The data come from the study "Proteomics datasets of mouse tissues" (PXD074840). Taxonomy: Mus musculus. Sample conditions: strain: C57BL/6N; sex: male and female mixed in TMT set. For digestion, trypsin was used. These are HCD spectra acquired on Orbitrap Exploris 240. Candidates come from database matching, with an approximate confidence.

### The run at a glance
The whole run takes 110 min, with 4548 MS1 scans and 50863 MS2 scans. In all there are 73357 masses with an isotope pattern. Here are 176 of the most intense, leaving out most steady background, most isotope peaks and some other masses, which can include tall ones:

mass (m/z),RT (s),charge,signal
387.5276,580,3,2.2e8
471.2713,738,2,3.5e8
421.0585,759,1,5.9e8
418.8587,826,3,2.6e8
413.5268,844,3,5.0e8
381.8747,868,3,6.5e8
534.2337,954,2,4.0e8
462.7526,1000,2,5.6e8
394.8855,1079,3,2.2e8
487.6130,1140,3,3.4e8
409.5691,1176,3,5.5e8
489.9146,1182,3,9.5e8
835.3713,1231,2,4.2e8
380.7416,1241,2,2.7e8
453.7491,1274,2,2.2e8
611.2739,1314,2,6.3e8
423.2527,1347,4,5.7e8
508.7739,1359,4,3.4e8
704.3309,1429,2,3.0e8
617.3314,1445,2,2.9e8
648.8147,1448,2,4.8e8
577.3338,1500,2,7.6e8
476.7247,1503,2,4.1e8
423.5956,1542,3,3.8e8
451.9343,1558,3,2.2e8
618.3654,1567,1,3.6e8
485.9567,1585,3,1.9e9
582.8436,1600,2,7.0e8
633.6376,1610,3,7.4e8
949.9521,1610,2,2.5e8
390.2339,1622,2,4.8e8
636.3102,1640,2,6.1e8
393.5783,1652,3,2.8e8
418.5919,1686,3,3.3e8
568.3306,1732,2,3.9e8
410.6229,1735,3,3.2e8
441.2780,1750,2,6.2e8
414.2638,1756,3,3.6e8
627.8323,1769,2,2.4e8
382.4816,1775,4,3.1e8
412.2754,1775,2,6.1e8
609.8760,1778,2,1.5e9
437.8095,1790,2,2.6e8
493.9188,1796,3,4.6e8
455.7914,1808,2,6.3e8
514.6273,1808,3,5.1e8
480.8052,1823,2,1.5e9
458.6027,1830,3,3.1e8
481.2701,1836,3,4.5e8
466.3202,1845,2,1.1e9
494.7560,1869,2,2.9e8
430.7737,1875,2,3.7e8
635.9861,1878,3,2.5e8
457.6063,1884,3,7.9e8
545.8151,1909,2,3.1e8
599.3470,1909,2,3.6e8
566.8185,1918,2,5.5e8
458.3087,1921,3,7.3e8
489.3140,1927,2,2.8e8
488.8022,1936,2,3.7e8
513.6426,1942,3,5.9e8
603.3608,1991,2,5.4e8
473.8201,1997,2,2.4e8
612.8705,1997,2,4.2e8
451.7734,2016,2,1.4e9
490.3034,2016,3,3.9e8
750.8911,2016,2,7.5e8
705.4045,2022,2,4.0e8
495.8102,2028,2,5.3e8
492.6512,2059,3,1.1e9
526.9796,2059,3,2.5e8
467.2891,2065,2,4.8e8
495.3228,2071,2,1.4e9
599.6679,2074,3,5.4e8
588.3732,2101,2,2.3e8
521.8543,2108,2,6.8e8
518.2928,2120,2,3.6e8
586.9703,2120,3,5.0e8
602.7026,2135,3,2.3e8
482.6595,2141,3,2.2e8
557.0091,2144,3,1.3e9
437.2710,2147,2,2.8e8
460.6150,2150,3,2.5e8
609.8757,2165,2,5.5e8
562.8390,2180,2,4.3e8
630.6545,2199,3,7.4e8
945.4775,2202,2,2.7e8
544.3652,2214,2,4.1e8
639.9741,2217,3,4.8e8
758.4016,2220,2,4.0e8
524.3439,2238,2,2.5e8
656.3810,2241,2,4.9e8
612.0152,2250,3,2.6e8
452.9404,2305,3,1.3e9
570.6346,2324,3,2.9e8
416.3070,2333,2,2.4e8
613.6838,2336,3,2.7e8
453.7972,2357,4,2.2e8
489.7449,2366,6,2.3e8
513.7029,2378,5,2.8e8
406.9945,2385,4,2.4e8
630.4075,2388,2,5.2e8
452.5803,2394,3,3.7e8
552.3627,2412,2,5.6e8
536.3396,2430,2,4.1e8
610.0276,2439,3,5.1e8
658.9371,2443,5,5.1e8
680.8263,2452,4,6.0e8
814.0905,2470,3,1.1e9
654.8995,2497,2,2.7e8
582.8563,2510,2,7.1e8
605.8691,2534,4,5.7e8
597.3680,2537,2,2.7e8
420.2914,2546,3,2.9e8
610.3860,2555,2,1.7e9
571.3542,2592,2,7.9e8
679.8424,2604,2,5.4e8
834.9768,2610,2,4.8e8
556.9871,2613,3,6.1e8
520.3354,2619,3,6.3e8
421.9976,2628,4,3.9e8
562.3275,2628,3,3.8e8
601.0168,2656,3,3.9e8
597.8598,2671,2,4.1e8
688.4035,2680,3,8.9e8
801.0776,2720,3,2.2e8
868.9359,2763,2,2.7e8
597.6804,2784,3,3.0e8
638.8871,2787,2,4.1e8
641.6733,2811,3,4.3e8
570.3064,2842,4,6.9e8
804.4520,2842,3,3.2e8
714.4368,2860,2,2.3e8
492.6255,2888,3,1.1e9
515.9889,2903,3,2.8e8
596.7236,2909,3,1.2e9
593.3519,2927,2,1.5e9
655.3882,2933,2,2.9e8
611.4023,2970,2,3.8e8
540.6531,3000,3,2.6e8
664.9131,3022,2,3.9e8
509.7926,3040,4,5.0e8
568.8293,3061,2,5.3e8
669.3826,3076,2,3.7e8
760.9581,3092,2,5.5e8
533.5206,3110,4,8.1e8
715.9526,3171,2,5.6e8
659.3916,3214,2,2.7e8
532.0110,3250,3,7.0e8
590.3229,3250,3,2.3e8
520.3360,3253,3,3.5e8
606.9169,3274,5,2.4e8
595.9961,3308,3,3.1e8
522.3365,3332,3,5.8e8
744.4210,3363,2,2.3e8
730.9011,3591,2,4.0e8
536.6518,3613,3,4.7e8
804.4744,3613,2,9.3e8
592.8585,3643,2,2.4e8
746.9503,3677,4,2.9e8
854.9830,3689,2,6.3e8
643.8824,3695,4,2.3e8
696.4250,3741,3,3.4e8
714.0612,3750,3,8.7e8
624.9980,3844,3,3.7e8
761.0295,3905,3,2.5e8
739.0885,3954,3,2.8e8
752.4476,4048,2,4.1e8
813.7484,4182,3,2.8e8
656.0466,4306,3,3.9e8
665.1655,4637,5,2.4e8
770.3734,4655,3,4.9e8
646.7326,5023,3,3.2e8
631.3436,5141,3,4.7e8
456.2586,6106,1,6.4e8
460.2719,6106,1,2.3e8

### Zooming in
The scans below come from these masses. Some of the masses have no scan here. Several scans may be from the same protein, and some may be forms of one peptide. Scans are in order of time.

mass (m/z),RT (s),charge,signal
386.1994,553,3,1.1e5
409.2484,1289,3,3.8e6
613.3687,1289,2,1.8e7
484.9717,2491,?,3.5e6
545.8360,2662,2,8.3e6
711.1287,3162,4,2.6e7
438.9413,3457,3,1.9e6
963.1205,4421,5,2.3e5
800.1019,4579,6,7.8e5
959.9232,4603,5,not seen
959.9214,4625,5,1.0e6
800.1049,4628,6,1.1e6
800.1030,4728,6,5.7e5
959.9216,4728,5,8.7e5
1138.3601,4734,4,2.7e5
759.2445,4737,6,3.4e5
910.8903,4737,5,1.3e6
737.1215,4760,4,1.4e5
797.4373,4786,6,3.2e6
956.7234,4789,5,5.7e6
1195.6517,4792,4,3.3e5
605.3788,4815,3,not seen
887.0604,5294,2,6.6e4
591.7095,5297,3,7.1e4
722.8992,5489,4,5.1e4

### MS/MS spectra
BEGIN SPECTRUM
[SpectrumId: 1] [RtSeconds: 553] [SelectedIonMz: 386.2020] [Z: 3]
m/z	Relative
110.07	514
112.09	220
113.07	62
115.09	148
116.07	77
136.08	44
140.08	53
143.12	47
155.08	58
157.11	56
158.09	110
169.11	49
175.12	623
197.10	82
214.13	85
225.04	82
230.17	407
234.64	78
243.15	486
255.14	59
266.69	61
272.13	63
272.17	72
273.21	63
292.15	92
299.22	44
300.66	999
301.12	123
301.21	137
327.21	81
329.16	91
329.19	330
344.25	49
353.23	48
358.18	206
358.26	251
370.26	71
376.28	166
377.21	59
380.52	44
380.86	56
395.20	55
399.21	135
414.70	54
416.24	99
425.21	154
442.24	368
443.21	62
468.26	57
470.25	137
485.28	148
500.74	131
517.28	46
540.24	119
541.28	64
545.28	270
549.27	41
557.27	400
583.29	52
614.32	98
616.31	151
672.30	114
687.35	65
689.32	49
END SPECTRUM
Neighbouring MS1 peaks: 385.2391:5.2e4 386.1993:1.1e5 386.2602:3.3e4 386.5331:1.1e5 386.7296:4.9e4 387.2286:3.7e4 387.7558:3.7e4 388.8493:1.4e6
Peptide: (+229.16)-EGEAAASHR (firm)
Protein: Endoplasmic reticulum metallopeptidase 1 (Ermp1, Q3UVK0)
Annotation: 110.07 immonium H | 112.09 immonium R-NH3 | 157.11 y1-H2O | 158.09 y1-NH3 | 175.12 y1 | 230.17 whole tag | 380.52 p-NH3 3+ | 380.86 p-NH3 3+ isotope | 399.21 y3 | 416.24 b2 | 470.25 y4 | 517.28 a3 | 541.28 y5 | 545.28 b3 | 616.31 b4 | 687.35 b5

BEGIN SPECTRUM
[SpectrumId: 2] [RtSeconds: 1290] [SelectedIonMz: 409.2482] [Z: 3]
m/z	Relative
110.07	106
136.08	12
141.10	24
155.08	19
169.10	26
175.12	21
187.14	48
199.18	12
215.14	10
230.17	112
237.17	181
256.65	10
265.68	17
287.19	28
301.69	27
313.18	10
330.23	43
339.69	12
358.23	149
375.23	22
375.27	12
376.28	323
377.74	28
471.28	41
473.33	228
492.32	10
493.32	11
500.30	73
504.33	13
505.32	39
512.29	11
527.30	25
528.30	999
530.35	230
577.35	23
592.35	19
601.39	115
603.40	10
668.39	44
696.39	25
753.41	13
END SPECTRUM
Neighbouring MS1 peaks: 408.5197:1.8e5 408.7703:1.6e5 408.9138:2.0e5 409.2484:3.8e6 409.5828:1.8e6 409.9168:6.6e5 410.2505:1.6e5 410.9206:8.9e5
Peptide: (+229.16)-GAPGSPGPK(+229.16) (firm)
Protein: Collagen alpha-1(XXIV) chain (Col24a1, Q30D77)
Annotation: 230.17 whole tag | 237.17 y2 2+ | 265.68 y3 2+ | 287.19 b1 | 330.23 a2 | 358.23 b2 | 376.28 y1 | 473.33 y2 | 530.35 y3 | 668.39 a6 | 696.39 b6 | 753.41 b7

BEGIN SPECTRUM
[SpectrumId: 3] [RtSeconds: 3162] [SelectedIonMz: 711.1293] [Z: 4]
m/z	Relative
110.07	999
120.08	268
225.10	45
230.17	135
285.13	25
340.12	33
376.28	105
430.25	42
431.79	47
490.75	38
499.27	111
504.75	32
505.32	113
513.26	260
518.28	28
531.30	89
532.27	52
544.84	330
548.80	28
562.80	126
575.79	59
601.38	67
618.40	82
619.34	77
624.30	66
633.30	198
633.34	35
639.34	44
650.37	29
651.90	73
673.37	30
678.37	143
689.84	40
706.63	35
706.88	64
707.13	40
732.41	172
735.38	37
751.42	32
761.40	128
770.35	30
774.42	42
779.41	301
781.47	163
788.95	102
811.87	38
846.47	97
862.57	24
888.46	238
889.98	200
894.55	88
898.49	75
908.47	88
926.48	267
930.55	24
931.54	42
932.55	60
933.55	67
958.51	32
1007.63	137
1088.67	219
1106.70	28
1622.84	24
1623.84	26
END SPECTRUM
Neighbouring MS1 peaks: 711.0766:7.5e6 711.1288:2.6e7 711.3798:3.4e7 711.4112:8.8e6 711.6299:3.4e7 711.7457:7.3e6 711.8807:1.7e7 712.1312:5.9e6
Peptide: (+229.16)-NSLESM(+15.99)GVRTTK(+229.16)AEDENEK(+229.16) (fair)
Protein: Proteasome adapter and scaffold protein ECM29 (Ecpas, Q6PDI5), if the peptide is right
Annotation: 230.17 whole tag | 376.28 y1 | 505.32 y2 | 673.37 b4 | 706.63 p-H2O 4+ | 706.88 p-NH3 4+ | 707.13 p-NH3 4+ isotope | 761.40 y9 2+ | 889.98 b12 2+ | 1622.84 y10 | 1623.84 y10 isotope

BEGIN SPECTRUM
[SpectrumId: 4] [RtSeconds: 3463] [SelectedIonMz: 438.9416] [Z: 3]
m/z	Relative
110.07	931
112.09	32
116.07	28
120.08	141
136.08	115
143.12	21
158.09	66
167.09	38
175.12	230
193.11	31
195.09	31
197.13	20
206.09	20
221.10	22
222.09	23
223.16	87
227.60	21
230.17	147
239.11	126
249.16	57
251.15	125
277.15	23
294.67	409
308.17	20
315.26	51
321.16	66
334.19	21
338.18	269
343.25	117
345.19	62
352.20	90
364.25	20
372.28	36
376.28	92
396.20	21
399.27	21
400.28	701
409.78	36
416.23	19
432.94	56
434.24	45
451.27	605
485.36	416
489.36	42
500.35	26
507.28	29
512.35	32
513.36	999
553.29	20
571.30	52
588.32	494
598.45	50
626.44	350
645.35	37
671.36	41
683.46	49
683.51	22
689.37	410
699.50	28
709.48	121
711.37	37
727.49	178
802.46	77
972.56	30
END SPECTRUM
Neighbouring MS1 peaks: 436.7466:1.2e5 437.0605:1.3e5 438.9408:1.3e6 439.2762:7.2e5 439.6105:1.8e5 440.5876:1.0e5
Peptide: (+229.16)-LGILTHLYR (firm)
Protein: N-acetyl-D-glucosamine kinase (Nagk, Q9QZ08)
Annotation: 110.07 immonium H | 112.09 immonium R-NH3 | 136.08 immonium Y | 158.09 y1-NH3 | 175.12 y1 | 221.10 internal TH-H2O | 223.16 internal HL-CO | 230.17 whole tag | 239.11 internal TH | 249.16 internal LY-CO | 251.15 internal HL | 277.15 internal LY | 294.67 y4 2+ | 315.26 a1 | 321.16 y2-NH3 | 334.19 internal LTH-H2O | 338.18 y2 | 343.25 b1 | 345.19 y5 2+ | 352.20 internal LTH | 372.28 a2 | 400.28 b2 | 432.94 p-H2O 3+ | 434.24 y3-NH3 | 451.27 y3 | 485.36 a3 | 513.36 b3 | 571.30 y4-NH3 | 588.32 y4 | 598.45 a4 | 626.44 b4 | 671.36 y5-H2O | 689.37 y5 | 699.50 a5 | 709.48 b5-H2O | 727.49 b5 | 802.46 y6 | 972.56 y8

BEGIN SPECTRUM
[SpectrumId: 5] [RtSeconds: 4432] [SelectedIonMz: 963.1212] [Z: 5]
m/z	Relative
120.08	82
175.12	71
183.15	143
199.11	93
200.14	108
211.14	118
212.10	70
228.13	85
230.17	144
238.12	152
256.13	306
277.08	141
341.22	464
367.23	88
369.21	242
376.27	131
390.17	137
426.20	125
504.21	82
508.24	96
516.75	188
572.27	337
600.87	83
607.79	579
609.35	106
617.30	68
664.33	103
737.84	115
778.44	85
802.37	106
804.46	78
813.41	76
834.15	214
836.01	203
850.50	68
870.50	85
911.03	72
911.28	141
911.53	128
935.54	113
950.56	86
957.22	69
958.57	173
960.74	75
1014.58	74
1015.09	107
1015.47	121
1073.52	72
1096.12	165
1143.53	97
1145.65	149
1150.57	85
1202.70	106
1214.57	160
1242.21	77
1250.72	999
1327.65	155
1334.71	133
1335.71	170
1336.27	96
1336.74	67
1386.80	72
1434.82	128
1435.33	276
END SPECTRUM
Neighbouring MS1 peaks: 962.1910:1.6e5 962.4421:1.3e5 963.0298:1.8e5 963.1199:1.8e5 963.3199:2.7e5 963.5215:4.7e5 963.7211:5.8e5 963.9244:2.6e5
Peptide: (+229.16)-HLEGM(+15.99)SDQAIM(+15.99)ELNLPTGIPIVYELDQNLK(+229.16)PTK(+229.16)PMR (good)
Protein: Phosphoglycerate mutase 2 (Pgam2, O70250)
Annotation: 175.12 y1 | 183.15 internal LP-CO | 199.11 internal PT | 200.14 internal LN-CO | 211.14 internal LP | 228.13 internal LN | 230.17 whole tag | 238.12 internal PTG-H2O | 256.13 internal PTG | 277.08 internal M(+15.99)E | 341.22 internal LNL | 367.23 b1 | 369.21 internal LPTG | 390.17 internal IM(+15.99)E | 504.21 internal M(+15.99)ELN | 508.24 b7 2+ | 572.27 b8 2+ | 607.79 b9 2+ | 609.35 b3 | 664.33 b10 2+ | 737.84 b11 2+ | 802.37 b12 2+ | 813.41 b5 | 834.15 y17 3+ | 836.01 y10 2+ | 958.57 y6 | 1014.58 y13 2+ | 1015.09 y13 2+ isotope | 1015.47 b7 | 1096.12 y14 2+ | 1143.53 b8 | 1145.65 y15 2+ | 1150.57 b9-CH4SO | 1214.57 b9 | 1242.21 y17-NH3 2+ | 1250.72 y17 2+ | 1327.65 b10 | 1434.82 y21 2+ | 1435.33 y21 2+ isotope

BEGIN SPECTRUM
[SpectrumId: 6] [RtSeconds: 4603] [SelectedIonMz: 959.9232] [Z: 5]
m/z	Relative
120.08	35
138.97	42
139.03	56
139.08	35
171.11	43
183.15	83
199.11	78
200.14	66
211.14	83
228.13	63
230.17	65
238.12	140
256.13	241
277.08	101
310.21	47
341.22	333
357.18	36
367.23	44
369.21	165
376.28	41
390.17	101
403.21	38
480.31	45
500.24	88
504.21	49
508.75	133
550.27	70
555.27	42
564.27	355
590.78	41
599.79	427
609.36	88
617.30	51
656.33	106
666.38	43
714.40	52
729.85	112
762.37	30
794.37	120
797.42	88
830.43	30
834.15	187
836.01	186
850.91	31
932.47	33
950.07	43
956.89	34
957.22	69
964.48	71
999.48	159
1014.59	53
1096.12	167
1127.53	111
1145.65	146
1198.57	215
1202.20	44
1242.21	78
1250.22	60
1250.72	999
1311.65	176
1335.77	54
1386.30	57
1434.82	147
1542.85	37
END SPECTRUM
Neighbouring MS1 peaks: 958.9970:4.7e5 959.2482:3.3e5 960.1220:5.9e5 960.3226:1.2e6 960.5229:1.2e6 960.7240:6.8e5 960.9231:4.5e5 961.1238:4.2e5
Against scan 5, the neutral mass is about 15.99 Da lighter. The peaks in common include that scan's b3, y10 2+, y13 2+, y14 2+, y15 2+, y17 2+, y17 3+ and y21 2+. Shifted by that mass, divided by the ion's charge: that scan's b5 to 797.42, b7 to 999.48, b7 2+ to 500.24, b8 to 1127.53, b8 2+ to 564.27.
Peptide: (+229.16)-HLEGMSDQAIM(+15.99)ELNLPTGIPIVYELDQNLK(+229.16)PTK(+229.16)PMR (firm)
Protein: Phosphoglycerate mutase 2 (Pgam2, O70250)
Annotation: 171.11 internal GI | 183.15 internal LP-CO | 199.11 internal PT | 200.14 internal LN-CO | 211.14 internal LP | 228.13 internal LN | 230.17 whole tag | 238.12 internal PTG-H2O | 256.13 internal PTG | 277.08 internal M(+15.99)E | 310.21 internal PIV | 341.22 internal LNL | 357.18 internal ELN | 367.23 b1 | 369.21 internal LPTG | 390.17 internal IM(+15.99)E | 403.21 y3 | 480.31 b2 | 500.24 b7 2+ | 504.21 internal M(+15.99)ELN | 555.27 b8-H2O 2+ | 564.27 b8 2+ | 590.78 b9-H2O 2+ | 599.79 b9 2+ | 609.36 b3 | 656.33 b10 2+ | 666.38 b4 | 729.85 b11 2+ | 794.37 b12 2+ | 797.42 b5 | 834.15 y17 3+ | 836.01 y10 2+ | 850.91 b13 2+ | 950.07 y12 2+ | 956.89 y21 3+ | 957.22 y21 3+ isotope | 964.48 b15 2+ | 999.48 b7 | 1014.59 y13 2+ | 1096.12 y14 2+ | 1127.53 b8 | 1145.65 y15 2+ | 1198.57 b9 | 1202.20 y16 2+ | 1242.21 y17-NH3 2+ | 1250.72 y17 2+ | 1311.65 b10 | 1335.77 y19 2+ | 1386.30 y20 2+ | 1434.82 y21 2+

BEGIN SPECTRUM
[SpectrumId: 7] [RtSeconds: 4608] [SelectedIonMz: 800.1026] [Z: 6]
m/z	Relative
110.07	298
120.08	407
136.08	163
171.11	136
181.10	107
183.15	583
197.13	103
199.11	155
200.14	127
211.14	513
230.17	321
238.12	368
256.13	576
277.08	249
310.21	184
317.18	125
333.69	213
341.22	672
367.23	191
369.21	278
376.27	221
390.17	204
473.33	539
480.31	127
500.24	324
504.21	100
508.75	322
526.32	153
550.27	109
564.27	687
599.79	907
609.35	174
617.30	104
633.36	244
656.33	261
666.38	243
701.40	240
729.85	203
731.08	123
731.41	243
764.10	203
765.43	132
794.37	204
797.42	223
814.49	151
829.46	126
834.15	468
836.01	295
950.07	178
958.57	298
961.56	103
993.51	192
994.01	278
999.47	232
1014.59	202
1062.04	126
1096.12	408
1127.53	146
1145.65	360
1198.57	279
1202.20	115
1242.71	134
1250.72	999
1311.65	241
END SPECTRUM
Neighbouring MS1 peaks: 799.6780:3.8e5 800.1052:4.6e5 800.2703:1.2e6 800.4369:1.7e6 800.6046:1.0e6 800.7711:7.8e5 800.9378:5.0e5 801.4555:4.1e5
The same neutral mass as scan 6, in a different charge state and at about the same time. The peaks in common include scan 6's y10 2+, y12 2+, y13 2+, y14 2+, y15 2+, y16 2+, y17 2+ and y17 3+.
Peptide: (+229.16)-HLEGMSDQAIM(+15.99)ELNLPTGIPIVYELDQNLK(+229.16)PTK(+229.16)PMR (firm)
Protein: Phosphoglycerate mutase 2 (Pgam2, O70250)
Annotation: 110.07 immonium H | 136.08 immonium Y | 171.11 internal GI | 181.10 internal PT-H2O | 183.15 internal LP-CO | 199.11 internal PT | 211.14 internal LP | 230.17 whole tag | 238.12 internal PTG-H2O | 256.13 internal PTG | 277.08 internal M(+15.99)E | 310.21 internal PIV | 333.69 b4 2+ | 341.22 internal LNL | 367.23 b1 | 369.21 internal LPTG | 390.17 internal IM(+15.99)E | 480.31 b2 | 500.24 b7 2+ | 504.21 internal M(+15.99)ELN | 564.27 b8 2+ | 599.79 b9 2+ | 609.35 b3 | 656.33 b10 2+ | 666.38 b4 | 729.85 b11 2+ | 731.08 y14 3+ | 731.41 y14 3+ isotope | 764.10 y15 3+ | 794.37 b12 2+ | 797.42 b5 | 834.15 y17 3+ | 836.01 y10 2+ | 950.07 y12 2+ | 958.57 y6 | 999.47 b7 | 1014.59 y13 2+ | 1096.12 y14 2+ | 1127.53 b8 | 1145.65 y15 2+ | 1198.57 b9 | 1202.20 y16 2+ | 1250.72 y17 2+ | 1311.65 b10

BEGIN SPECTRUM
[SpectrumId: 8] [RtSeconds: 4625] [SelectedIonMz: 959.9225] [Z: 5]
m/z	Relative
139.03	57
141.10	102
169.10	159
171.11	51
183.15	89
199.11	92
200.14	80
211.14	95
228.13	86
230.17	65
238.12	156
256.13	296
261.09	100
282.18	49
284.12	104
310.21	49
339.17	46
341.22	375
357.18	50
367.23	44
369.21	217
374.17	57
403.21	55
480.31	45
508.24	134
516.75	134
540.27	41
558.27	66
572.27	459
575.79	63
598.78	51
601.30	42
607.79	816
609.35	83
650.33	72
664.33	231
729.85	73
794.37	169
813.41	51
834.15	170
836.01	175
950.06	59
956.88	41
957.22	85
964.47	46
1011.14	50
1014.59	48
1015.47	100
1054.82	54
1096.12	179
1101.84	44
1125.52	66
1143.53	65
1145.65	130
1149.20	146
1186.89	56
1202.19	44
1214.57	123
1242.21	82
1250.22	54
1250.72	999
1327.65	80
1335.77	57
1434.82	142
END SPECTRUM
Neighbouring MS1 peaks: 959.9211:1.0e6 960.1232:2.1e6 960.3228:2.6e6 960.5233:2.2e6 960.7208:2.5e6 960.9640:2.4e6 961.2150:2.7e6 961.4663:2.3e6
Same precursor as scan 6 and at about the same time. A modification may sit on another residue here, which would move the fragments between the two sites. Shared peaks include scan 6's y14 2+, y15 2+, y16 2+, y17 2+, y17 3+, y19 2+, y21 2+ and y21 3+.
Peptide: (+229.16)-HLEGM(+15.99)SDQAIMELNLPTGIPIVYELDQNLK(+229.16)PTK(+229.16)PMR (firm)
Protein: Phosphoglycerate mutase 2 (Pgam2, O70250)
Annotation: 171.11 internal GI | 183.15 internal LP-CO | 199.11 internal PT | 200.14 internal LN-CO | 211.14 internal LP | 228.13 internal LN | 230.17 whole tag | 238.12 internal PTG-H2O | 256.13 internal PTG | 261.09 internal ME | 310.21 internal PIV | 339.17 internal ELN-H2O | 341.22 internal LNL | 357.18 internal ELN | 367.23 b1 | 369.21 internal LPTG | 374.17 internal IME | 403.21 y3 | 480.31 b2 | 508.24 b7 2+ | 572.27 b8 2+ | 598.78 b9-H2O 2+ | 607.79 b9 2+ | 609.35 b3 | 664.33 b10 2+ | 729.85 b11 2+ | 794.37 b12 2+ | 813.41 b5 | 834.15 y17 3+ | 836.01 y10 2+ | 950.06 y12 2+ | 956.88 y21 3+ | 957.22 y21 3+ isotope | 964.47 b15 2+ | 1014.59 y13 2+ | 1015.47 b7 | 1096.12 y14 2+ | 1125.52 b8-H2O | 1143.53 b8 | 1145.65 y15 2+ | 1202.19 y16 2+ | 1214.57 b9 | 1242.21 y17-NH3 2+ | 1250.72 y17 2+ | 1327.65 b10 | 1335.77 y19 2+ | 1434.82 y21 2+

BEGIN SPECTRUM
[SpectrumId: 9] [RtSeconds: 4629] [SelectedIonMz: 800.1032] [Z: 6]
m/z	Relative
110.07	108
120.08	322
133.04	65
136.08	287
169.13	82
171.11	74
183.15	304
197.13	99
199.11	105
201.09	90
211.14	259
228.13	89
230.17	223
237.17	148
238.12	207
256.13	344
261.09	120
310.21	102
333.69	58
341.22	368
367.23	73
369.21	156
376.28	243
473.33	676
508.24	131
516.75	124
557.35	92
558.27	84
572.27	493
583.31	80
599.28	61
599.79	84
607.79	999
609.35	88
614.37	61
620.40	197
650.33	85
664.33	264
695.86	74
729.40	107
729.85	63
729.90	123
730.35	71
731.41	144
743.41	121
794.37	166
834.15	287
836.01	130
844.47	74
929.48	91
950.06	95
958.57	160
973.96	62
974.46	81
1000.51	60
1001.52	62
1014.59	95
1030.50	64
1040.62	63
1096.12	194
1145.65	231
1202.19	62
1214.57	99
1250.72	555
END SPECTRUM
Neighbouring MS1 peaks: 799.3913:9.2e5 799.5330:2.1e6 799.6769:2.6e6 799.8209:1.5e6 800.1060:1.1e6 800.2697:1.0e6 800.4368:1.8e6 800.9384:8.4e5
The same neutral mass as scan 8, at another charge and at about the same time. Shared peaks include that scan's y10 2+, y12 2+, y13 2+, y14 2+, y15 2+, y16 2+, y17 2+ and y17 3+.
Peptide: (+229.16)-HLEGM(+15.99)SDQAIMELNLPTGIPIVYELDQNLK(+229.16)PTK(+229.16)PMR (good)
Protein: Phosphoglycerate mutase 2 (Pgam2, O70250)
Annotation: 110.07 immonium H | 136.08 immonium Y | 171.11 internal GI | 183.15 internal LP-CO | 199.11 internal PT | 211.14 internal LP | 228.13 internal LN | 230.17 whole tag | 238.12 internal PTG-H2O | 256.13 internal PTG | 261.09 internal ME | 310.21 internal PIV | 333.69 b4 2+ | 341.22 internal LNL | 367.23 b1 | 369.21 internal LPTG | 508.24 b7 2+ | 572.27 b8 2+ | 599.28 b9-NH3 2+ | 607.79 b9 2+ | 609.35 b3 | 664.33 b10 2+ | 729.85 b11 2+ | 730.35 b11 2+ isotope | 794.37 b12 2+ | 834.15 y17 3+ | 836.01 y10 2+ | 950.06 y12 2+ | 958.57 y6 | 1014.59 y13 2+ | 1096.12 y14 2+ | 1145.65 y15 2+ | 1202.19 y16 2+ | 1214.57 b9 | 1250.72 y17 2+

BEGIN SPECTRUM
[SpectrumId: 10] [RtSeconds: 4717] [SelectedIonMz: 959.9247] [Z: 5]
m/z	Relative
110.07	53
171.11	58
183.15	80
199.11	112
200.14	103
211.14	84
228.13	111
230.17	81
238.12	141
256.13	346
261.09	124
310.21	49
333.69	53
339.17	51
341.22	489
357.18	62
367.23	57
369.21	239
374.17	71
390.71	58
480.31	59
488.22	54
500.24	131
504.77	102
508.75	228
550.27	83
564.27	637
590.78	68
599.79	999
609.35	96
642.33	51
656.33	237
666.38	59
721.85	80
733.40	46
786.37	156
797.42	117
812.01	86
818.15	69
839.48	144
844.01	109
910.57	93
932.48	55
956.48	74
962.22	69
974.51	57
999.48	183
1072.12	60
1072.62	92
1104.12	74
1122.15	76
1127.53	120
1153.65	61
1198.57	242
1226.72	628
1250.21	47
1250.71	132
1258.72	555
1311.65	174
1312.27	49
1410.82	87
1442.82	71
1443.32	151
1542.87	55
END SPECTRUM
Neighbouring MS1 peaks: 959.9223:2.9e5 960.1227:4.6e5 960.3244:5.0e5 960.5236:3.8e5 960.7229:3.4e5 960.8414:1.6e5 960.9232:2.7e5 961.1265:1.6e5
Same precursor as scan 6, but 2 min later. A modification may sit on another residue here, which would move the fragments between the two sites. The peaks in common include that scan's b7, b7 2+, b8, b8 2+, b9, b9 2+, b10 and b10 2+.
Peptide: (+229.16)-HLEGMSDQAIMELNLPTGIPIVYELDQNLK(+229.16)PTK(+229.16)PM(+15.99)R (good)
Protein: Phosphoglycerate mutase 2 (Pgam2, O70250)
Annotation: 110.07 immonium H | 171.11 internal GI | 183.15 internal LP-CO | 199.11 internal PT | 200.14 internal LN-CO | 211.14 internal LP | 228.13 internal LN | 230.17 whole tag | 238.12 internal PTG-H2O | 256.13 internal PTG | 261.09 internal ME | 310.21 internal PIV | 333.69 b4 2+ | 339.17 internal ELN-H2O | 341.22 internal LNL | 357.18 internal ELN | 367.23 b1 | 369.21 internal LPTG | 374.17 internal IME | 480.31 b2 | 488.22 internal MELN | 500.24 b7 2+ | 564.27 b8 2+ | 590.78 b9-H2O 2+ | 599.79 b9 2+ | 609.35 b3 | 656.33 b10 2+ | 666.38 b4 | 721.85 b11 2+ | 786.37 b12 2+ | 797.42 b5 | 812.01 y10-CH4SO 2+ | 839.48 y17 3+ | 844.01 y10 2+ | 910.57 y6-CH4SO | 956.48 b15 2+ | 962.22 y21 3+ | 999.48 b7 | 1072.12 y14-CH4SO 2+ | 1072.62 y14-CH4SO 2+ isotope | 1104.12 y14 2+ | 1127.53 b8 | 1153.65 y15 2+ | 1198.57 b9 | 1226.72 y17-CH4SO 2+ | 1250.21 y17-NH3 2+ | 1250.71 y17-NH3 2+ isotope | 1258.72 y17 2+ | 1311.65 b10 | 1410.82 y21-CH4SO 2+ | 1442.82 y21 2+ | 1443.32 y21 2+ isotope

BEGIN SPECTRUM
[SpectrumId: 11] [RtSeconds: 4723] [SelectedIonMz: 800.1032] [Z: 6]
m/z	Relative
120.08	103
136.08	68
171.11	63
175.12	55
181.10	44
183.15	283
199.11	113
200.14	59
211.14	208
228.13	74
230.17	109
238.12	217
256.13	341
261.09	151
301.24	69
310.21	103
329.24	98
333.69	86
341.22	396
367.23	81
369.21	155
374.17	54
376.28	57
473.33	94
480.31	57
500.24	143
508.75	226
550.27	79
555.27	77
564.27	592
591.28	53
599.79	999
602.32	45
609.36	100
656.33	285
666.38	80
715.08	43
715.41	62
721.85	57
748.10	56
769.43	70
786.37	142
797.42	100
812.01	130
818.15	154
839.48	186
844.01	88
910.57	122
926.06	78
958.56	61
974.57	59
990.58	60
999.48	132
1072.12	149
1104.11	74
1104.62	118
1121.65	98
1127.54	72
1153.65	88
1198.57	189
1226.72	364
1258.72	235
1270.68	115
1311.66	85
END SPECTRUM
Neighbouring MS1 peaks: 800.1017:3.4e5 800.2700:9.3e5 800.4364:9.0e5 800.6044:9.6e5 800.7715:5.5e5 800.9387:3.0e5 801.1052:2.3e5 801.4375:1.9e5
The same precursor as scan 9, but 2 min later. A modification may sit on another residue here, which would move the fragments between the two sites. The peaks in common include scan 9's b1, b3 and b4 2+.
Peptide: (+229.16)-HLEGMSDQAIMELNLPTGIPIVYELDQNLK(+229.16)PTK(+229.16)PM(+15.99)R (good)
Protein: Phosphoglycerate mutase 2 (Pgam2, O70250)
Annotation: 136.08 immonium Y | 171.11 internal GI | 175.12 y1 | 181.10 internal PT-H2O | 183.15 internal LP-CO | 199.11 internal PT | 200.14 internal LN-CO | 211.14 internal LP | 228.13 internal LN | 230.17 whole tag | 238.12 internal PTG-H2O | 256.13 internal PTG | 261.09 internal ME | 310.21 internal PIV | 333.69 b4 2+ | 341.22 internal LNL | 367.23 b1 | 369.21 internal LPTG | 374.17 internal IME | 480.31 b2 | 500.24 b7 2+ | 555.27 b8-H2O 2+ | 564.27 b8 2+ | 591.28 b9-NH3 2+ | 599.79 b9 2+ | 602.32 internal PIVYE | 609.36 b3 | 656.33 b10 2+ | 666.38 b4 | 721.85 b11 2+ | 769.43 y15 3+ | 786.37 b12 2+ | 797.42 b5 | 812.01 y10-CH4SO 2+ | 839.48 y17 3+ | 844.01 y10 2+ | 910.57 y6-CH4SO | 974.57 y6 | 999.48 b7 | 1072.12 y14-CH4SO 2+ | 1104.11 y14 2+ | 1104.62 y14 2+ isotope | 1121.65 y15-CH4SO 2+ | 1127.54 b8 | 1153.65 y15 2+ | 1198.57 b9 | 1226.72 y17-CH4SO 2+ | 1258.72 y17 2+ | 1311.66 b10

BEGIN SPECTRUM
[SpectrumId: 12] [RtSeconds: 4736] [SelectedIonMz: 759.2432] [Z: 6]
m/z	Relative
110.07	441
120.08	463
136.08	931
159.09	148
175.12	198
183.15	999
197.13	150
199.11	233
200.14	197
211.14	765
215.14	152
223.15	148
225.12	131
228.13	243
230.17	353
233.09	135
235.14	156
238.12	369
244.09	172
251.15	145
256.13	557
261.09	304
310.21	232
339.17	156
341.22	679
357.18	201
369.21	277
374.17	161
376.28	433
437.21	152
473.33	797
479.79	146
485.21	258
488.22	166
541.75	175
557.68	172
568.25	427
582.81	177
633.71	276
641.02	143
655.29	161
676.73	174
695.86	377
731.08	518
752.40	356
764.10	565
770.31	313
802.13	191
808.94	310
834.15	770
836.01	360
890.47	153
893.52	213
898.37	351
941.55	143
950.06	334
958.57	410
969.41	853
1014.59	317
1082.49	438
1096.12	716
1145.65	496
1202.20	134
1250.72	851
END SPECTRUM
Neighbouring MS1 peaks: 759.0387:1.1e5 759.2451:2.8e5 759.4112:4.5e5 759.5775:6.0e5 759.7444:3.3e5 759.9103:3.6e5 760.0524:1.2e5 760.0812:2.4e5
Relative to scan 7, the neutral mass is about 245.16 Da lighter. The peaks in common include that scan's y13 2+, y14 2+, y14 3+, y15 2+, y15 3+, y16 2+, y17 2+ and y17 3+.
Peptide: HLEGMSDQAIMELNLPTGIPIVYELDQNLK(+229.16)PTK(+229.16)PMR (firm)
Protein: Phosphoglycerate mutase 2 (Pgam2, O70250)
Annotation: 110.07 immonium H | 136.08 immonium Y | 175.12 y1 | 183.15 internal LP-CO | 199.11 internal PT | 200.14 internal LN-CO | 211.14 internal LP | 223.15 a2 | 228.13 internal LN | 230.17 whole tag | 233.09 internal ME-CO | 238.12 internal PTG-H2O | 244.09 internal DQ | 251.15 b2 | 256.13 internal PTG | 261.09 internal ME | 310.21 internal PIV | 339.17 internal ELN-H2O | 341.22 internal LNL | 357.18 internal ELN | 369.21 internal LPTG | 374.17 internal IME | 437.21 b4 | 479.79 y6 2+ | 485.21 b9 2+ | 488.22 internal MELN | 541.75 b10 2+ | 557.68 y10 3+ | 568.25 b5 | 633.71 y12 3+ | 655.29 b6 | 676.73 y13 3+ | 731.08 y14 3+ | 764.10 y15 3+ | 770.31 b7 | 834.15 y17 3+ | 836.01 y10 2+ | 893.52 y11 2+ | 898.37 b8 | 941.55 y6-NH3 | 950.06 y12 2+ | 958.57 y6 | 969.41 b9 | 1014.59 y13 2+ | 1082.49 b10 | 1096.12 y14 2+ | 1145.65 y15 2+ | 1202.20 y16 2+ | 1250.72 y17 2+

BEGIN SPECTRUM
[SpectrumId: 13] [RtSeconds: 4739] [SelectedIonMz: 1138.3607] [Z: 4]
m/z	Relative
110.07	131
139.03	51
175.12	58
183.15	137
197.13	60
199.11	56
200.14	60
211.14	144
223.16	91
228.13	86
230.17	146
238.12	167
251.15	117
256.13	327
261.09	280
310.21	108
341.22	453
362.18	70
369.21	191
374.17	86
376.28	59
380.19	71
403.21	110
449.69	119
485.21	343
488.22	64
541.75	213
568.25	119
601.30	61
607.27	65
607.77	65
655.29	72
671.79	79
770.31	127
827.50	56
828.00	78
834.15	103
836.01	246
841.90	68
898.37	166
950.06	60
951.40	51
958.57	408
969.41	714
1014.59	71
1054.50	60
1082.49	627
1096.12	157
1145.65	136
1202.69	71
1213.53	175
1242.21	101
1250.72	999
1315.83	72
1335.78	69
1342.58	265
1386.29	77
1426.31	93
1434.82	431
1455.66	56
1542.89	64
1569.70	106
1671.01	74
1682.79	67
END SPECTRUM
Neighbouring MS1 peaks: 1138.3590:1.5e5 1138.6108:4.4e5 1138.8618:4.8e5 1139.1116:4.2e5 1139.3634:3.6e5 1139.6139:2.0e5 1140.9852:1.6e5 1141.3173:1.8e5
The same neutral mass as scan 12, in a different charge state and at about the same time. Shared peaks include that scan's y6, y10 2+, y12 2+, y13 2+, y14 2+, y15 2+, y17 2+ and y17 3+.
Peptide: HLEGMSDQAIMELNLPTGIPIVYELDQNLK(+229.16)PTK(+229.16)PMR (firm)
Protein: Phosphoglycerate mutase 2 (Pgam2, O70250)
Annotation: 110.07 immonium H | 175.12 y1 | 183.15 internal LP-CO | 199.11 internal PT | 200.14 internal LN-CO | 211.14 internal LP | 223.16 a2 | 228.13 internal LN | 230.17 whole tag | 238.12 internal PTG-H2O | 251.15 b2 | 256.13 internal PTG | 261.09 internal ME | 310.21 internal PIV | 341.22 internal LNL | 362.18 b3-H2O | 369.21 internal LPTG | 374.17 internal IME | 380.19 b3 | 403.21 y3 | 449.69 b8 2+ | 485.21 b9 2+ | 488.22 internal MELN | 541.75 b10 2+ | 568.25 b5 | 607.27 b11 2+ | 607.77 b11 2+ isotope | 655.29 b6 | 671.79 b12 2+ | 770.31 b7 | 827.50 y10-NH3 2+ | 828.00 y10-NH3 2+ isotope | 834.15 y17 3+ | 836.01 y10 2+ | 841.90 b15 2+ | 898.37 b8 | 950.06 y12 2+ | 951.40 b9-H2O | 958.57 y6 | 969.41 b9 | 1014.59 y13 2+ | 1054.50 a10 | 1082.49 b10 | 1096.12 y14 2+ | 1145.65 y15 2+ | 1213.53 b11 | 1242.21 y17-NH3 2+ | 1250.72 y17 2+ | 1315.83 y7 | 1335.78 y19 2+ | 1342.58 b12 | 1386.29 y20 2+ | 1426.31 y21-NH3 2+ | 1434.82 y21 2+ | 1455.66 b13 | 1569.70 b14 | 1671.01 y10 | 1682.79 b15

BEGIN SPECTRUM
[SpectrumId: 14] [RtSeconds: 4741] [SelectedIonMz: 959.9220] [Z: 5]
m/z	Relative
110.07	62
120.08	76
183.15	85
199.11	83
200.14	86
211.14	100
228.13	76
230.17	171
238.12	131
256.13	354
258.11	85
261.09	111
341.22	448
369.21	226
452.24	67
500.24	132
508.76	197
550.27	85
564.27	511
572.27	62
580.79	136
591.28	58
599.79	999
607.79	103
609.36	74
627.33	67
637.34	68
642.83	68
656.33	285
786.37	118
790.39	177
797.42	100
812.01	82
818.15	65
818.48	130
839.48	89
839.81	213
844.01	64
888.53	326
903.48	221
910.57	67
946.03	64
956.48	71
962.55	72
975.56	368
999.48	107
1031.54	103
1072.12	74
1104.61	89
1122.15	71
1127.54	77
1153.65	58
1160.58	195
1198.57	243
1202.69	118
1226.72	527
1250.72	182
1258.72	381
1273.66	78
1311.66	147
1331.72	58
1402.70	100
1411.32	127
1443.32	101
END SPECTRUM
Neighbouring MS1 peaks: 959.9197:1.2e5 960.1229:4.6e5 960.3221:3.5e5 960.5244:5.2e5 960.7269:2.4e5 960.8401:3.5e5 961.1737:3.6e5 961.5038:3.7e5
The same neutral mass as scan 7, in a different charge state, but 2 min later. A modification may sit on another residue here, which would move the fragments between the two sites. Shared peaks include scan 7's b7, b7 2+, b8, b8 2+, b9, b9 2+, b10 and b10 2+.
Peptide: (+229.16)-HLEGMSDQAIMELNLPTGIPIVYELDQNLK(+229.16)PTK(+229.16)PM(+15.99)R (good)
Protein: Phosphoglycerate mutase 2 (Pgam2, O70250)
Annotation: 110.07 immonium H | 230.17 whole tag | 238.12 internal PTG-H2O | 256.13 internal PTG | 341.22 internal LNL | 369.21 internal LPTG | 500.24 b7 2+ | 564.27 b8 2+ | 591.28 b9-NH3 2+ | 599.79 b9 2+ | 609.36 b3 | 656.33 b10 2+ | 786.37 b12 2+ | 797.42 b5 | 812.01 y10-CH4SO 2+ | 839.48 y17 3+ | 839.81 y17 3+ isotope | 844.01 y10 2+ | 910.57 y6-CH4SO | 956.48 b15 2+ | 999.48 b7 | 1127.54 b8 | 1153.65 y15 2+ | 1198.57 b9 | 1226.72 y17-CH4SO 2+ | 1258.72 y17 2+ | 1311.66 b10

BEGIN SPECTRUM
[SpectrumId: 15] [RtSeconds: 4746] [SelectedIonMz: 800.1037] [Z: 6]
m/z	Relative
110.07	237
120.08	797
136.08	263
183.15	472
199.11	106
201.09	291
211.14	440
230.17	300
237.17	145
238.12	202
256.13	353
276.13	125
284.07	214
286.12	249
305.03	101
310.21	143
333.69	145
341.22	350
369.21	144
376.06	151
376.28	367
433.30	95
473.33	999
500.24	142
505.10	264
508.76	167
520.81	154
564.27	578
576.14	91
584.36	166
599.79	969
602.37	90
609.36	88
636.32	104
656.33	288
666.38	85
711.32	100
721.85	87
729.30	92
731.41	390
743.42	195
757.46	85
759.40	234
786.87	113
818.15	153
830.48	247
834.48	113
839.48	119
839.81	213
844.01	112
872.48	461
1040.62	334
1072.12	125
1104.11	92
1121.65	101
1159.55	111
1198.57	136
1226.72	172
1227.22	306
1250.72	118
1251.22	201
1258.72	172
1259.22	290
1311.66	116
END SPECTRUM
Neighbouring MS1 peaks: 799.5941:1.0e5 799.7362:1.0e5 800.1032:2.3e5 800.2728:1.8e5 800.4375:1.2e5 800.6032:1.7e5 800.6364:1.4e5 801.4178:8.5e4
The same neutral mass as scan 6, in a different charge state, but 2 min later. A modification may sit on another residue here, which would move the fragments between the two sites. Shared peaks include that scan's b3, b4, b7 2+, b8 2+, b9, b9 2+, b10 and b10 2+.
Peptide: (+229.16)-HLEGMSDQAIMELNLPTGIPIVYELDQNLK(+229.16)PTK(+229.16)PM(+15.99)R (good)
Protein: Phosphoglycerate mutase 2 (Pgam2, O70250)
Annotation: 110.07 immonium H | 136.08 immonium Y | 230.17 whole tag | 238.12 internal PTG-H2O | 256.13 internal PTG | 310.21 internal PIV | 333.69 b4 2+ | 341.22 internal LNL | 369.21 internal LPTG | 500.24 b7 2+ | 564.27 b8 2+ | 599.79 b9 2+ | 609.36 b3 | 656.33 b10 2+ | 666.38 b4 | 721.85 b11 2+ | 839.48 y17 3+ | 839.81 y17 3+ isotope | 844.01 y10 2+ | 1072.12 y14-CH4SO 2+ | 1104.11 y14 2+ | 1198.57 b9 | 1226.72 y17-CH4SO 2+ | 1227.22 y17-CH4SO 2+ isotope | 1258.72 y17 2+ | 1259.22 y17 2+ isotope | 1311.66 b10

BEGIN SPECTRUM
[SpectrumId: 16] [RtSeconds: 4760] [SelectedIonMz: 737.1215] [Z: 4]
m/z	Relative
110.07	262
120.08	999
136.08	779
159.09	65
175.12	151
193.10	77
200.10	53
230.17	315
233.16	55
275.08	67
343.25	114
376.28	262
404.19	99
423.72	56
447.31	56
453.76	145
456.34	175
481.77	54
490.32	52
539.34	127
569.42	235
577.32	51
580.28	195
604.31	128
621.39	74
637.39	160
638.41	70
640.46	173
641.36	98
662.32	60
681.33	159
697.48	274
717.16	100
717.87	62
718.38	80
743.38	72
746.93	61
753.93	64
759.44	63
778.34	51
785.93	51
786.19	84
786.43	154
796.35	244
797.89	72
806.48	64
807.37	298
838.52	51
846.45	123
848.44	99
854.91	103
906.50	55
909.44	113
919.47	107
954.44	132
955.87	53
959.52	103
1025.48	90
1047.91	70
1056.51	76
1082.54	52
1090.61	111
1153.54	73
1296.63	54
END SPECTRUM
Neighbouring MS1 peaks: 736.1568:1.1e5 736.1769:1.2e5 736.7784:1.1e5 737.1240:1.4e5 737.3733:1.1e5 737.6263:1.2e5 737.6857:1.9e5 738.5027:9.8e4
Peptide: (+229.16)-LLLAGYDDFNC(+57.02)NIWDAMK(+229.16)GDR (firm)
Protein: Guanine nucleotide-binding protein G(I)/G(S)/G(T) subunit beta-2 (Gnb2, P62880)
Annotation: 120.08 immonium F | 136.08 immonium Y | 159.09 immonium W | 175.12 y1 | 230.17 whole tag | 275.08 internal NC(+57.02) | 343.25 b1 | 453.76 y6 2+ | 456.34 b2 | 569.42 b3 | 604.31 y8 2+ | 640.46 b4 | 697.48 b5 | 717.87 y10 2+ | 718.38 y10 2+ isotope | 797.89 y11 2+ | 854.91 y12 2+ | 906.50 y6 | 1090.61 b8

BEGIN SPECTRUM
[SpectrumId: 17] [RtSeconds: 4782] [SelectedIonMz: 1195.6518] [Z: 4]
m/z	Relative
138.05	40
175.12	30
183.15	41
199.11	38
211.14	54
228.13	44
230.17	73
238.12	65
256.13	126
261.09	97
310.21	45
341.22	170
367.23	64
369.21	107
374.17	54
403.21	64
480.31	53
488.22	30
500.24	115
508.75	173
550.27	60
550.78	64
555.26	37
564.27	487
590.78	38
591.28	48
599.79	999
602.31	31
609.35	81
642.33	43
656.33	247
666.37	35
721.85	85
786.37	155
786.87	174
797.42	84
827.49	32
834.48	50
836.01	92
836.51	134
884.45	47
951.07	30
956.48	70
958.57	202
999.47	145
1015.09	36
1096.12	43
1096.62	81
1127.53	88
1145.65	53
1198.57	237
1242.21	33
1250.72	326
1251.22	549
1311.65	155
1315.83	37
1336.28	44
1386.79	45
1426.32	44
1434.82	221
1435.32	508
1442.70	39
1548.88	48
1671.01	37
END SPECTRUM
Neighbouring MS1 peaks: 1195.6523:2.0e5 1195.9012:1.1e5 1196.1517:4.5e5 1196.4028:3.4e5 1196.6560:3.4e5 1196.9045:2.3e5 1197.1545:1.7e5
Compared with scan 12, the neutral mass is about 229.16 Da heavier. Recurring here: scan 12's y1, y6, y10 2+, y14 2+, y15 2+ and y17 2+. Moved by the same mass: that scan's b2 to 480.31, b4 to 666.37, b5 to 797.42, b6 to 884.45, b7 to 999.47.
Peptide: (+229.16)-HLEGMSDQAIMELNLPTGIPIVYELDQNLK(+229.16)PTK(+229.16)PMR (firm)
Protein: Phosphoglycerate mutase 2 (Pgam2, O70250)
Annotation: 175.12 y1 | 183.15 internal LP-CO | 199.11 internal PT | 211.14 internal LP | 228.13 internal LN | 230.17 whole tag | 238.12 internal PTG-H2O | 256.13 internal PTG | 261.09 internal ME | 310.21 internal PIV | 341.22 internal LNL | 367.23 b1 | 369.21 internal LPTG | 374.17 internal IME | 403.21 y3 | 480.31 b2 | 488.22 internal MELN | 500.24 b7 2+ | 555.26 b8-H2O 2+ | 564.27 b8 2+ | 590.78 b9-H2O 2+ | 591.28 b9-NH3 2+ | 599.79 b9 2+ | 602.31 internal PIVYE | 609.35 b3 | 656.33 b10 2+ | 666.37 b4 | 721.85 b11 2+ | 786.37 b12 2+ | 786.87 b12 2+ isotope | 797.42 b5 | 827.49 y10-NH3 2+ | 836.01 y10 2+ | 836.51 y10 2+ isotope | 884.45 b6 | 956.48 b15 2+ | 958.57 y6 | 999.47 b7 | 1096.12 y14 2+ | 1096.62 y14 2+ isotope | 1127.53 b8 | 1145.65 y15 2+ | 1198.57 b9 | 1242.21 y17-NH3 2+ | 1250.72 y17 2+ | 1251.22 y17 2+ isotope | 1311.65 b10 | 1315.83 y7 | 1426.32 y21-NH3 2+ | 1434.82 y21 2+ | 1435.32 y21 2+ isotope | 1442.70 b11 | 1671.01 y10

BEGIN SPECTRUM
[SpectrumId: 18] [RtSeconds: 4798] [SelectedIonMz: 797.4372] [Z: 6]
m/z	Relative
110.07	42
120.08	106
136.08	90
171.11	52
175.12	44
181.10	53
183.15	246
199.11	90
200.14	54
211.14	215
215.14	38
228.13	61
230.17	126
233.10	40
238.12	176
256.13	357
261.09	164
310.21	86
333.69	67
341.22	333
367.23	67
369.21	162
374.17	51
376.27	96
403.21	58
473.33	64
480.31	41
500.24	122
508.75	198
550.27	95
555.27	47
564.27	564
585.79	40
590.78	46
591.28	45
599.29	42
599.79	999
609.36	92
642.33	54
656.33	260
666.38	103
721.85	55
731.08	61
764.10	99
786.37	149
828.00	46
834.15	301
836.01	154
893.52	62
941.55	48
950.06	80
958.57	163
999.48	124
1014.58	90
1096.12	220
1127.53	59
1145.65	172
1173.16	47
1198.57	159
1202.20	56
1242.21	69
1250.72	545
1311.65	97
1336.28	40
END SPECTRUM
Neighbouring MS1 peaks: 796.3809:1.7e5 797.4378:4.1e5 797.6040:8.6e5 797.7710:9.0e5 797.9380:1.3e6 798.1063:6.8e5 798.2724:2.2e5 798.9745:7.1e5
Same neutral mass as scan 17, at another charge and at about the same time. The peaks in common include scan 17's b12 2+, y1, y3, y6, y10 2+, y14 2+, y15 2+ and y17 2+.
Peptide: (+229.16)-HLEGMSDQAIMELNLPTGIPIVYELDQNLK(+229.16)PTK(+229.16)PMR (firm)
Protein: Phosphoglycerate mutase 2 (Pgam2, O70250)
Annotation: 110.07 immonium H | 136.08 immonium Y | 171.11 internal GI | 175.12 y1 | 181.10 internal PT-H2O | 183.15 internal LP-CO | 199.11 internal PT | 200.14 internal LN-CO | 211.14 internal LP | 228.13 internal LN | 230.17 whole tag | 233.10 internal ME-CO | 238.12 internal PTG-H2O | 256.13 internal PTG | 261.09 internal ME | 310.21 internal PIV | 333.69 b4 2+ | 341.22 internal LNL | 367.23 b1 | 369.21 internal LPTG | 374.17 internal IME | 403.21 y3 | 480.31 b2 | 500.24 b7 2+ | 555.27 b8-H2O 2+ | 564.27 b8 2+ | 590.78 b9-H2O 2+ | 591.28 b9-NH3 2+ | 599.79 b9 2+ | 609.36 b3 | 656.33 b10 2+ | 666.38 b4 | 721.85 b11 2+ | 731.08 y14 3+ | 764.10 y15 3+ | 786.37 b12 2+ | 834.15 y17 3+ | 836.01 y10 2+ | 893.52 y11 2+ | 941.55 y6-NH3 | 950.06 y12 2+ | 958.57 y6 | 999.48 b7 | 1014.58 y13 2+ | 1096.12 y14 2+ | 1127.53 b8 | 1145.65 y15 2+ | 1198.57 b9 | 1202.20 y16 2+ | 1242.21 y17-NH3 2+ | 1250.72 y17 2+ | 1311.65 b10

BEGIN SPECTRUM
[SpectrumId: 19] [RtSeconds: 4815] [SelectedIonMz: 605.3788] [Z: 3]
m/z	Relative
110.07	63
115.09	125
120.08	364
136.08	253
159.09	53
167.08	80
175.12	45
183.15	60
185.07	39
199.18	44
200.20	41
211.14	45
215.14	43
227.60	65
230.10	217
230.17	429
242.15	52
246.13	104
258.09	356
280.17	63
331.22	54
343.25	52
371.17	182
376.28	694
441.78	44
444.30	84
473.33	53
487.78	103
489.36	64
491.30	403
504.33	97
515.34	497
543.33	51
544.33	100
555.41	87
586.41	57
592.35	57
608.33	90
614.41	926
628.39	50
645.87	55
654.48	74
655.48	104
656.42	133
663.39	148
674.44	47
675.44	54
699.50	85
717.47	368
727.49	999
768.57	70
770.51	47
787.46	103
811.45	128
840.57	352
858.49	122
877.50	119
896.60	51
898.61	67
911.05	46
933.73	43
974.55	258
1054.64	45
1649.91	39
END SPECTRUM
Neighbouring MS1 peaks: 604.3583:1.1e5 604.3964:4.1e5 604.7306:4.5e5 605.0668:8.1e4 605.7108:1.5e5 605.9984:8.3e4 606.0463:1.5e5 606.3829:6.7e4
Peptide: (+229.16)-TIAVLLPC(+57.02)LLDK(+229.16) (firm)
Protein: Proteasome adapter and scaffold protein ECM29 (Ecpas, Q6PDI5)
Annotation: 183.15 internal LP-CO | 211.14 internal LP | 230.10 internal PC(+57.02)-CO | 230.17 whole tag | 258.09 internal PC(+57.02) | 331.22 b1 | 371.17 internal LPC(+57.02) | 376.28 y1 | 444.30 b2 | 487.78 y6 2+ | 491.30 y2 | 515.34 b3 | 586.41 a4 | 592.35 y8-NH3 2+ | 614.41 b4 | 699.50 a5 | 717.47 y4 | 727.49 b5 | 840.57 b6 | 877.50 y5 | 974.55 y6
Further peaks fit a co-eluting peptide: (+229.16)-VLLVLELQGLQK(+229.16) (3+, m/z 604.40): 504.33 y2 | 555.41 b3 | 654.48 b4 | 674.44 y4 | 896.60 b6

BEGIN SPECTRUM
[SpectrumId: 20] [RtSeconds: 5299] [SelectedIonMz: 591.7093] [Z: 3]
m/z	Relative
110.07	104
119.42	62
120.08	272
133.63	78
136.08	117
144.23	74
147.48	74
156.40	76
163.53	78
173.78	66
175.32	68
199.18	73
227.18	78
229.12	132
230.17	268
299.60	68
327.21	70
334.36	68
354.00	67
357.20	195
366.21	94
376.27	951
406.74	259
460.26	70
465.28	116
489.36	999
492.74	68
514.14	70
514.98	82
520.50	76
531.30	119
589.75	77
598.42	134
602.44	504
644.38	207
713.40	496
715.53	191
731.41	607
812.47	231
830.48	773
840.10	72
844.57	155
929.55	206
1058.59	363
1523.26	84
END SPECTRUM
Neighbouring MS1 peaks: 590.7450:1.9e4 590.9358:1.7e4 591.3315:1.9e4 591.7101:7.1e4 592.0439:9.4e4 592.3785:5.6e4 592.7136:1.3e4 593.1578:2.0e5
Peptide: (+229.16)-TEALSVVELLLK(+229.16) (firm)
Protein: Proteasome adapter and scaffold protein ECM29 (Ecpas, Q6PDI5)
Annotation: 199.18 internal LL-CO | 227.18 internal LL | 229.12 internal VE | 230.17 whole tag | 376.27 y1 | 460.26 b2 | 489.36 y2 | 531.30 b3 | 602.44 y3 | 644.38 b4 | 713.40 b5-H2O | 715.53 y4 | 731.41 b5 | 812.47 b6-H2O | 830.48 b6 | 844.57 y5 | 929.55 b7 | 1058.59 b8

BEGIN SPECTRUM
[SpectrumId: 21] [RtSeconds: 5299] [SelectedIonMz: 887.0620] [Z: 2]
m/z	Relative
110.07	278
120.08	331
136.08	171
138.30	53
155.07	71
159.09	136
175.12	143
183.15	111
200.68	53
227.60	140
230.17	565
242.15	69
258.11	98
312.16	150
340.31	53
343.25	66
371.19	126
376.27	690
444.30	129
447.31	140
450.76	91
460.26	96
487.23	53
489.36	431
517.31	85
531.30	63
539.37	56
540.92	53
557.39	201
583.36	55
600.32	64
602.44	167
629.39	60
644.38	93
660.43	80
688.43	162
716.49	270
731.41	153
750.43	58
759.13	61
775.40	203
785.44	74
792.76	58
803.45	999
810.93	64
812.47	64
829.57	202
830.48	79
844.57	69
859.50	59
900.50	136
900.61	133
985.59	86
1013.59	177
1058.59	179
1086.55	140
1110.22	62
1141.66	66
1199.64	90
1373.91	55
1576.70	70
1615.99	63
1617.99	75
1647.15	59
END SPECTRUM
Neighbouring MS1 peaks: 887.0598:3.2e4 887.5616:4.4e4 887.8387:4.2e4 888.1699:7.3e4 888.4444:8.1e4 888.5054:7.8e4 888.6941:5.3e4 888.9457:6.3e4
The same neutral mass as scan 20, in a different charge state and at about the same time. The peaks in common include that scan's b4, b5, b6, b8, y1, y2, y3 and y5.
Peptide: (+229.16)-TEALSVVELLLK(+229.16) (firm)
Protein: Proteasome adapter and scaffold protein ECM29 (Ecpas, Q6PDI5)
Annotation: 230.17 whole tag | 376.27 y1 | 460.26 b2 | 489.36 y2 | 531.30 b3 | 602.44 y3 | 644.38 b4 | 731.41 b5 | 812.47 b6-H2O | 830.48 b6 | 844.57 y5 | 1058.59 b8

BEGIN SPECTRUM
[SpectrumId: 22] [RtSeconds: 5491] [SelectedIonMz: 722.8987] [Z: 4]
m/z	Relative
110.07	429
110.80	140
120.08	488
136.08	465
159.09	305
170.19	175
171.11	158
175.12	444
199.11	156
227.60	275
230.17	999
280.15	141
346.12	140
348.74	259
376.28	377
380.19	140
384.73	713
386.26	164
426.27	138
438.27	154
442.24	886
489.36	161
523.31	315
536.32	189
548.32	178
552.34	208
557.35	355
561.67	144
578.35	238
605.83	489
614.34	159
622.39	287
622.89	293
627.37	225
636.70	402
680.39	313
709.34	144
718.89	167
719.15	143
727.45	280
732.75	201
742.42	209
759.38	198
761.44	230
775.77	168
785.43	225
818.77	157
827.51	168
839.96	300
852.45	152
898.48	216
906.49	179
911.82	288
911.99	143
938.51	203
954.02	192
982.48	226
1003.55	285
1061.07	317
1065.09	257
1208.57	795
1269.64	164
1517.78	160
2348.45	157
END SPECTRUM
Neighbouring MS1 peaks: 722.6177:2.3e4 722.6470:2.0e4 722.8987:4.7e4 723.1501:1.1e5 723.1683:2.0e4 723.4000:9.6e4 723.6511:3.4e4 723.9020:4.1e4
Peptide: (+229.16)-GRPLDDVIDK(+229.16)LPEMWETLFR (firm)
Protein: Proteasome adapter and scaffold protein ECM29 (Ecpas, Q6PDI5)
Annotation: 120.08 immonium F | 159.09 immonium W | 175.12 y1 | 230.17 whole tag | 384.73 b5 2+ | 426.27 b2-NH3 | 442.24 b6 2+ | 523.31 b10 3+ | 536.32 y4 | 548.32 b8 2+ | 605.83 b9 2+ | 818.77 b17 3+ | 839.96 y11 2+ | 954.02 y13 2+ | 982.48 y7 | 1003.55 y14 2+ | 1061.07 y15 2+ | 1208.57 y9

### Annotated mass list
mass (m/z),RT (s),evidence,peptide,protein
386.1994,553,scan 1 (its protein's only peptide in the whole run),(+229.16)-EGEAAASHR,Ermp1 (rests on one peptide)
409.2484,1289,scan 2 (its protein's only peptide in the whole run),(+229.16)-GAPGSPGPK(+229.16),Col24a1 (rests on one peptide)
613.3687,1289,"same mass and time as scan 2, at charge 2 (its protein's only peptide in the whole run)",(+229.16)-GAPGSPGPK(+229.16),Col24a1 (rests on one peptide)
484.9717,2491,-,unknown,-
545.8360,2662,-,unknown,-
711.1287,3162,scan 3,(+229.16)-NSLESM(+15.99)GVRTTK(+229.16)AEDENEK(+229.16) (uncertain),"Ecpas, if the peptide is right"
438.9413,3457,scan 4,(+229.16)-LGILTHLYR,Nagk
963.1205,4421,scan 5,(+229.16)-HLEGM(+15.99)SDQAIM(+15.99)ELNLPTGIPIVYELDQNLK(+229.16)PTK(+229.16)PMR,Pgam2
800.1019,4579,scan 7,(+229.16)-HLEGMSDQAIM(+15.99)ELNLPTGIPIVYELDQNLK(+229.16)PTK(+229.16)PMR,Pgam2
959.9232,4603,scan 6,(+229.16)-HLEGMSDQAIM(+15.99)ELNLPTGIPIVYELDQNLK(+229.16)PTK(+229.16)PMR,Pgam2
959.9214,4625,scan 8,(+229.16)-HLEGM(+15.99)SDQAIMELNLPTGIPIVYELDQNLK(+229.16)PTK(+229.16)PMR,Pgam2
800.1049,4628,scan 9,(+229.16)-HLEGM(+15.99)SDQAIMELNLPTGIPIVYELDQNLK(+229.16)PTK(+229.16)PMR,Pgam2
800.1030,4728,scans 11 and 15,(+229.16)-HLEGMSDQAIMELNLPTGIPIVYELDQNLK(+229.16)PTK(+229.16)PM(+15.99)R,Pgam2
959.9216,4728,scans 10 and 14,(+229.16)-HLEGMSDQAIMELNLPTGIPIVYELDQNLK(+229.16)PTK(+229.16)PM(+15.99)R,Pgam2
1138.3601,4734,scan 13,HLEGMSDQAIMELNLPTGIPIVYELDQNLK(+229.16)PTK(+229.16)PMR,Pgam2
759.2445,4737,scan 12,HLEGMSDQAIMELNLPTGIPIVYELDQNLK(+229.16)PTK(+229.16)PMR,Pgam2
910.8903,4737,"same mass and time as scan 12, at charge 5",HLEGMSDQAIMELNLPTGIPIVYELDQNLK(+229.16)PTK(+229.16)PMR,Pgam2
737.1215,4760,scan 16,(+229.16)-LLLAGYDDFNC(+57.02)NIWDAMK(+229.16)GDR,Gnb2
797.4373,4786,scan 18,(+229.16)-HLEGMSDQAIMELNLPTGIPIVYELDQNLK(+229.16)PTK(+229.16)PMR,Pgam2
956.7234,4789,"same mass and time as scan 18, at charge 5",(+229.16)-HLEGMSDQAIMELNLPTGIPIVYELDQNLK(+229.16)PTK(+229.16)PMR,Pgam2
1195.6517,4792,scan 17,(+229.16)-HLEGMSDQAIMELNLPTGIPIVYELDQNLK(+229.16)PTK(+229.16)PMR,Pgam2
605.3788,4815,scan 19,(+229.16)-TIAVLLPC(+57.02)LLDK(+229.16),Ecpas
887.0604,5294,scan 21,(+229.16)-TEALSVVELLLK(+229.16),Ecpas
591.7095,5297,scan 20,(+229.16)-TEALSVVELLLK(+229.16),Ecpas
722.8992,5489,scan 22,(+229.16)-GRPLDDVIDK(+229.16)LPEMWETLFR,Ecpas

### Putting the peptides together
- Scans 19, 20, 21 and 22: 3 peptides of Proteasome adapter and scaffold protein ECM29 (Ecpas, Q6PDI5). These scans cover residues 1187-1206, 1245-1256 and 1780-1791 of its 1840 residues. Scan 3 may belong here too.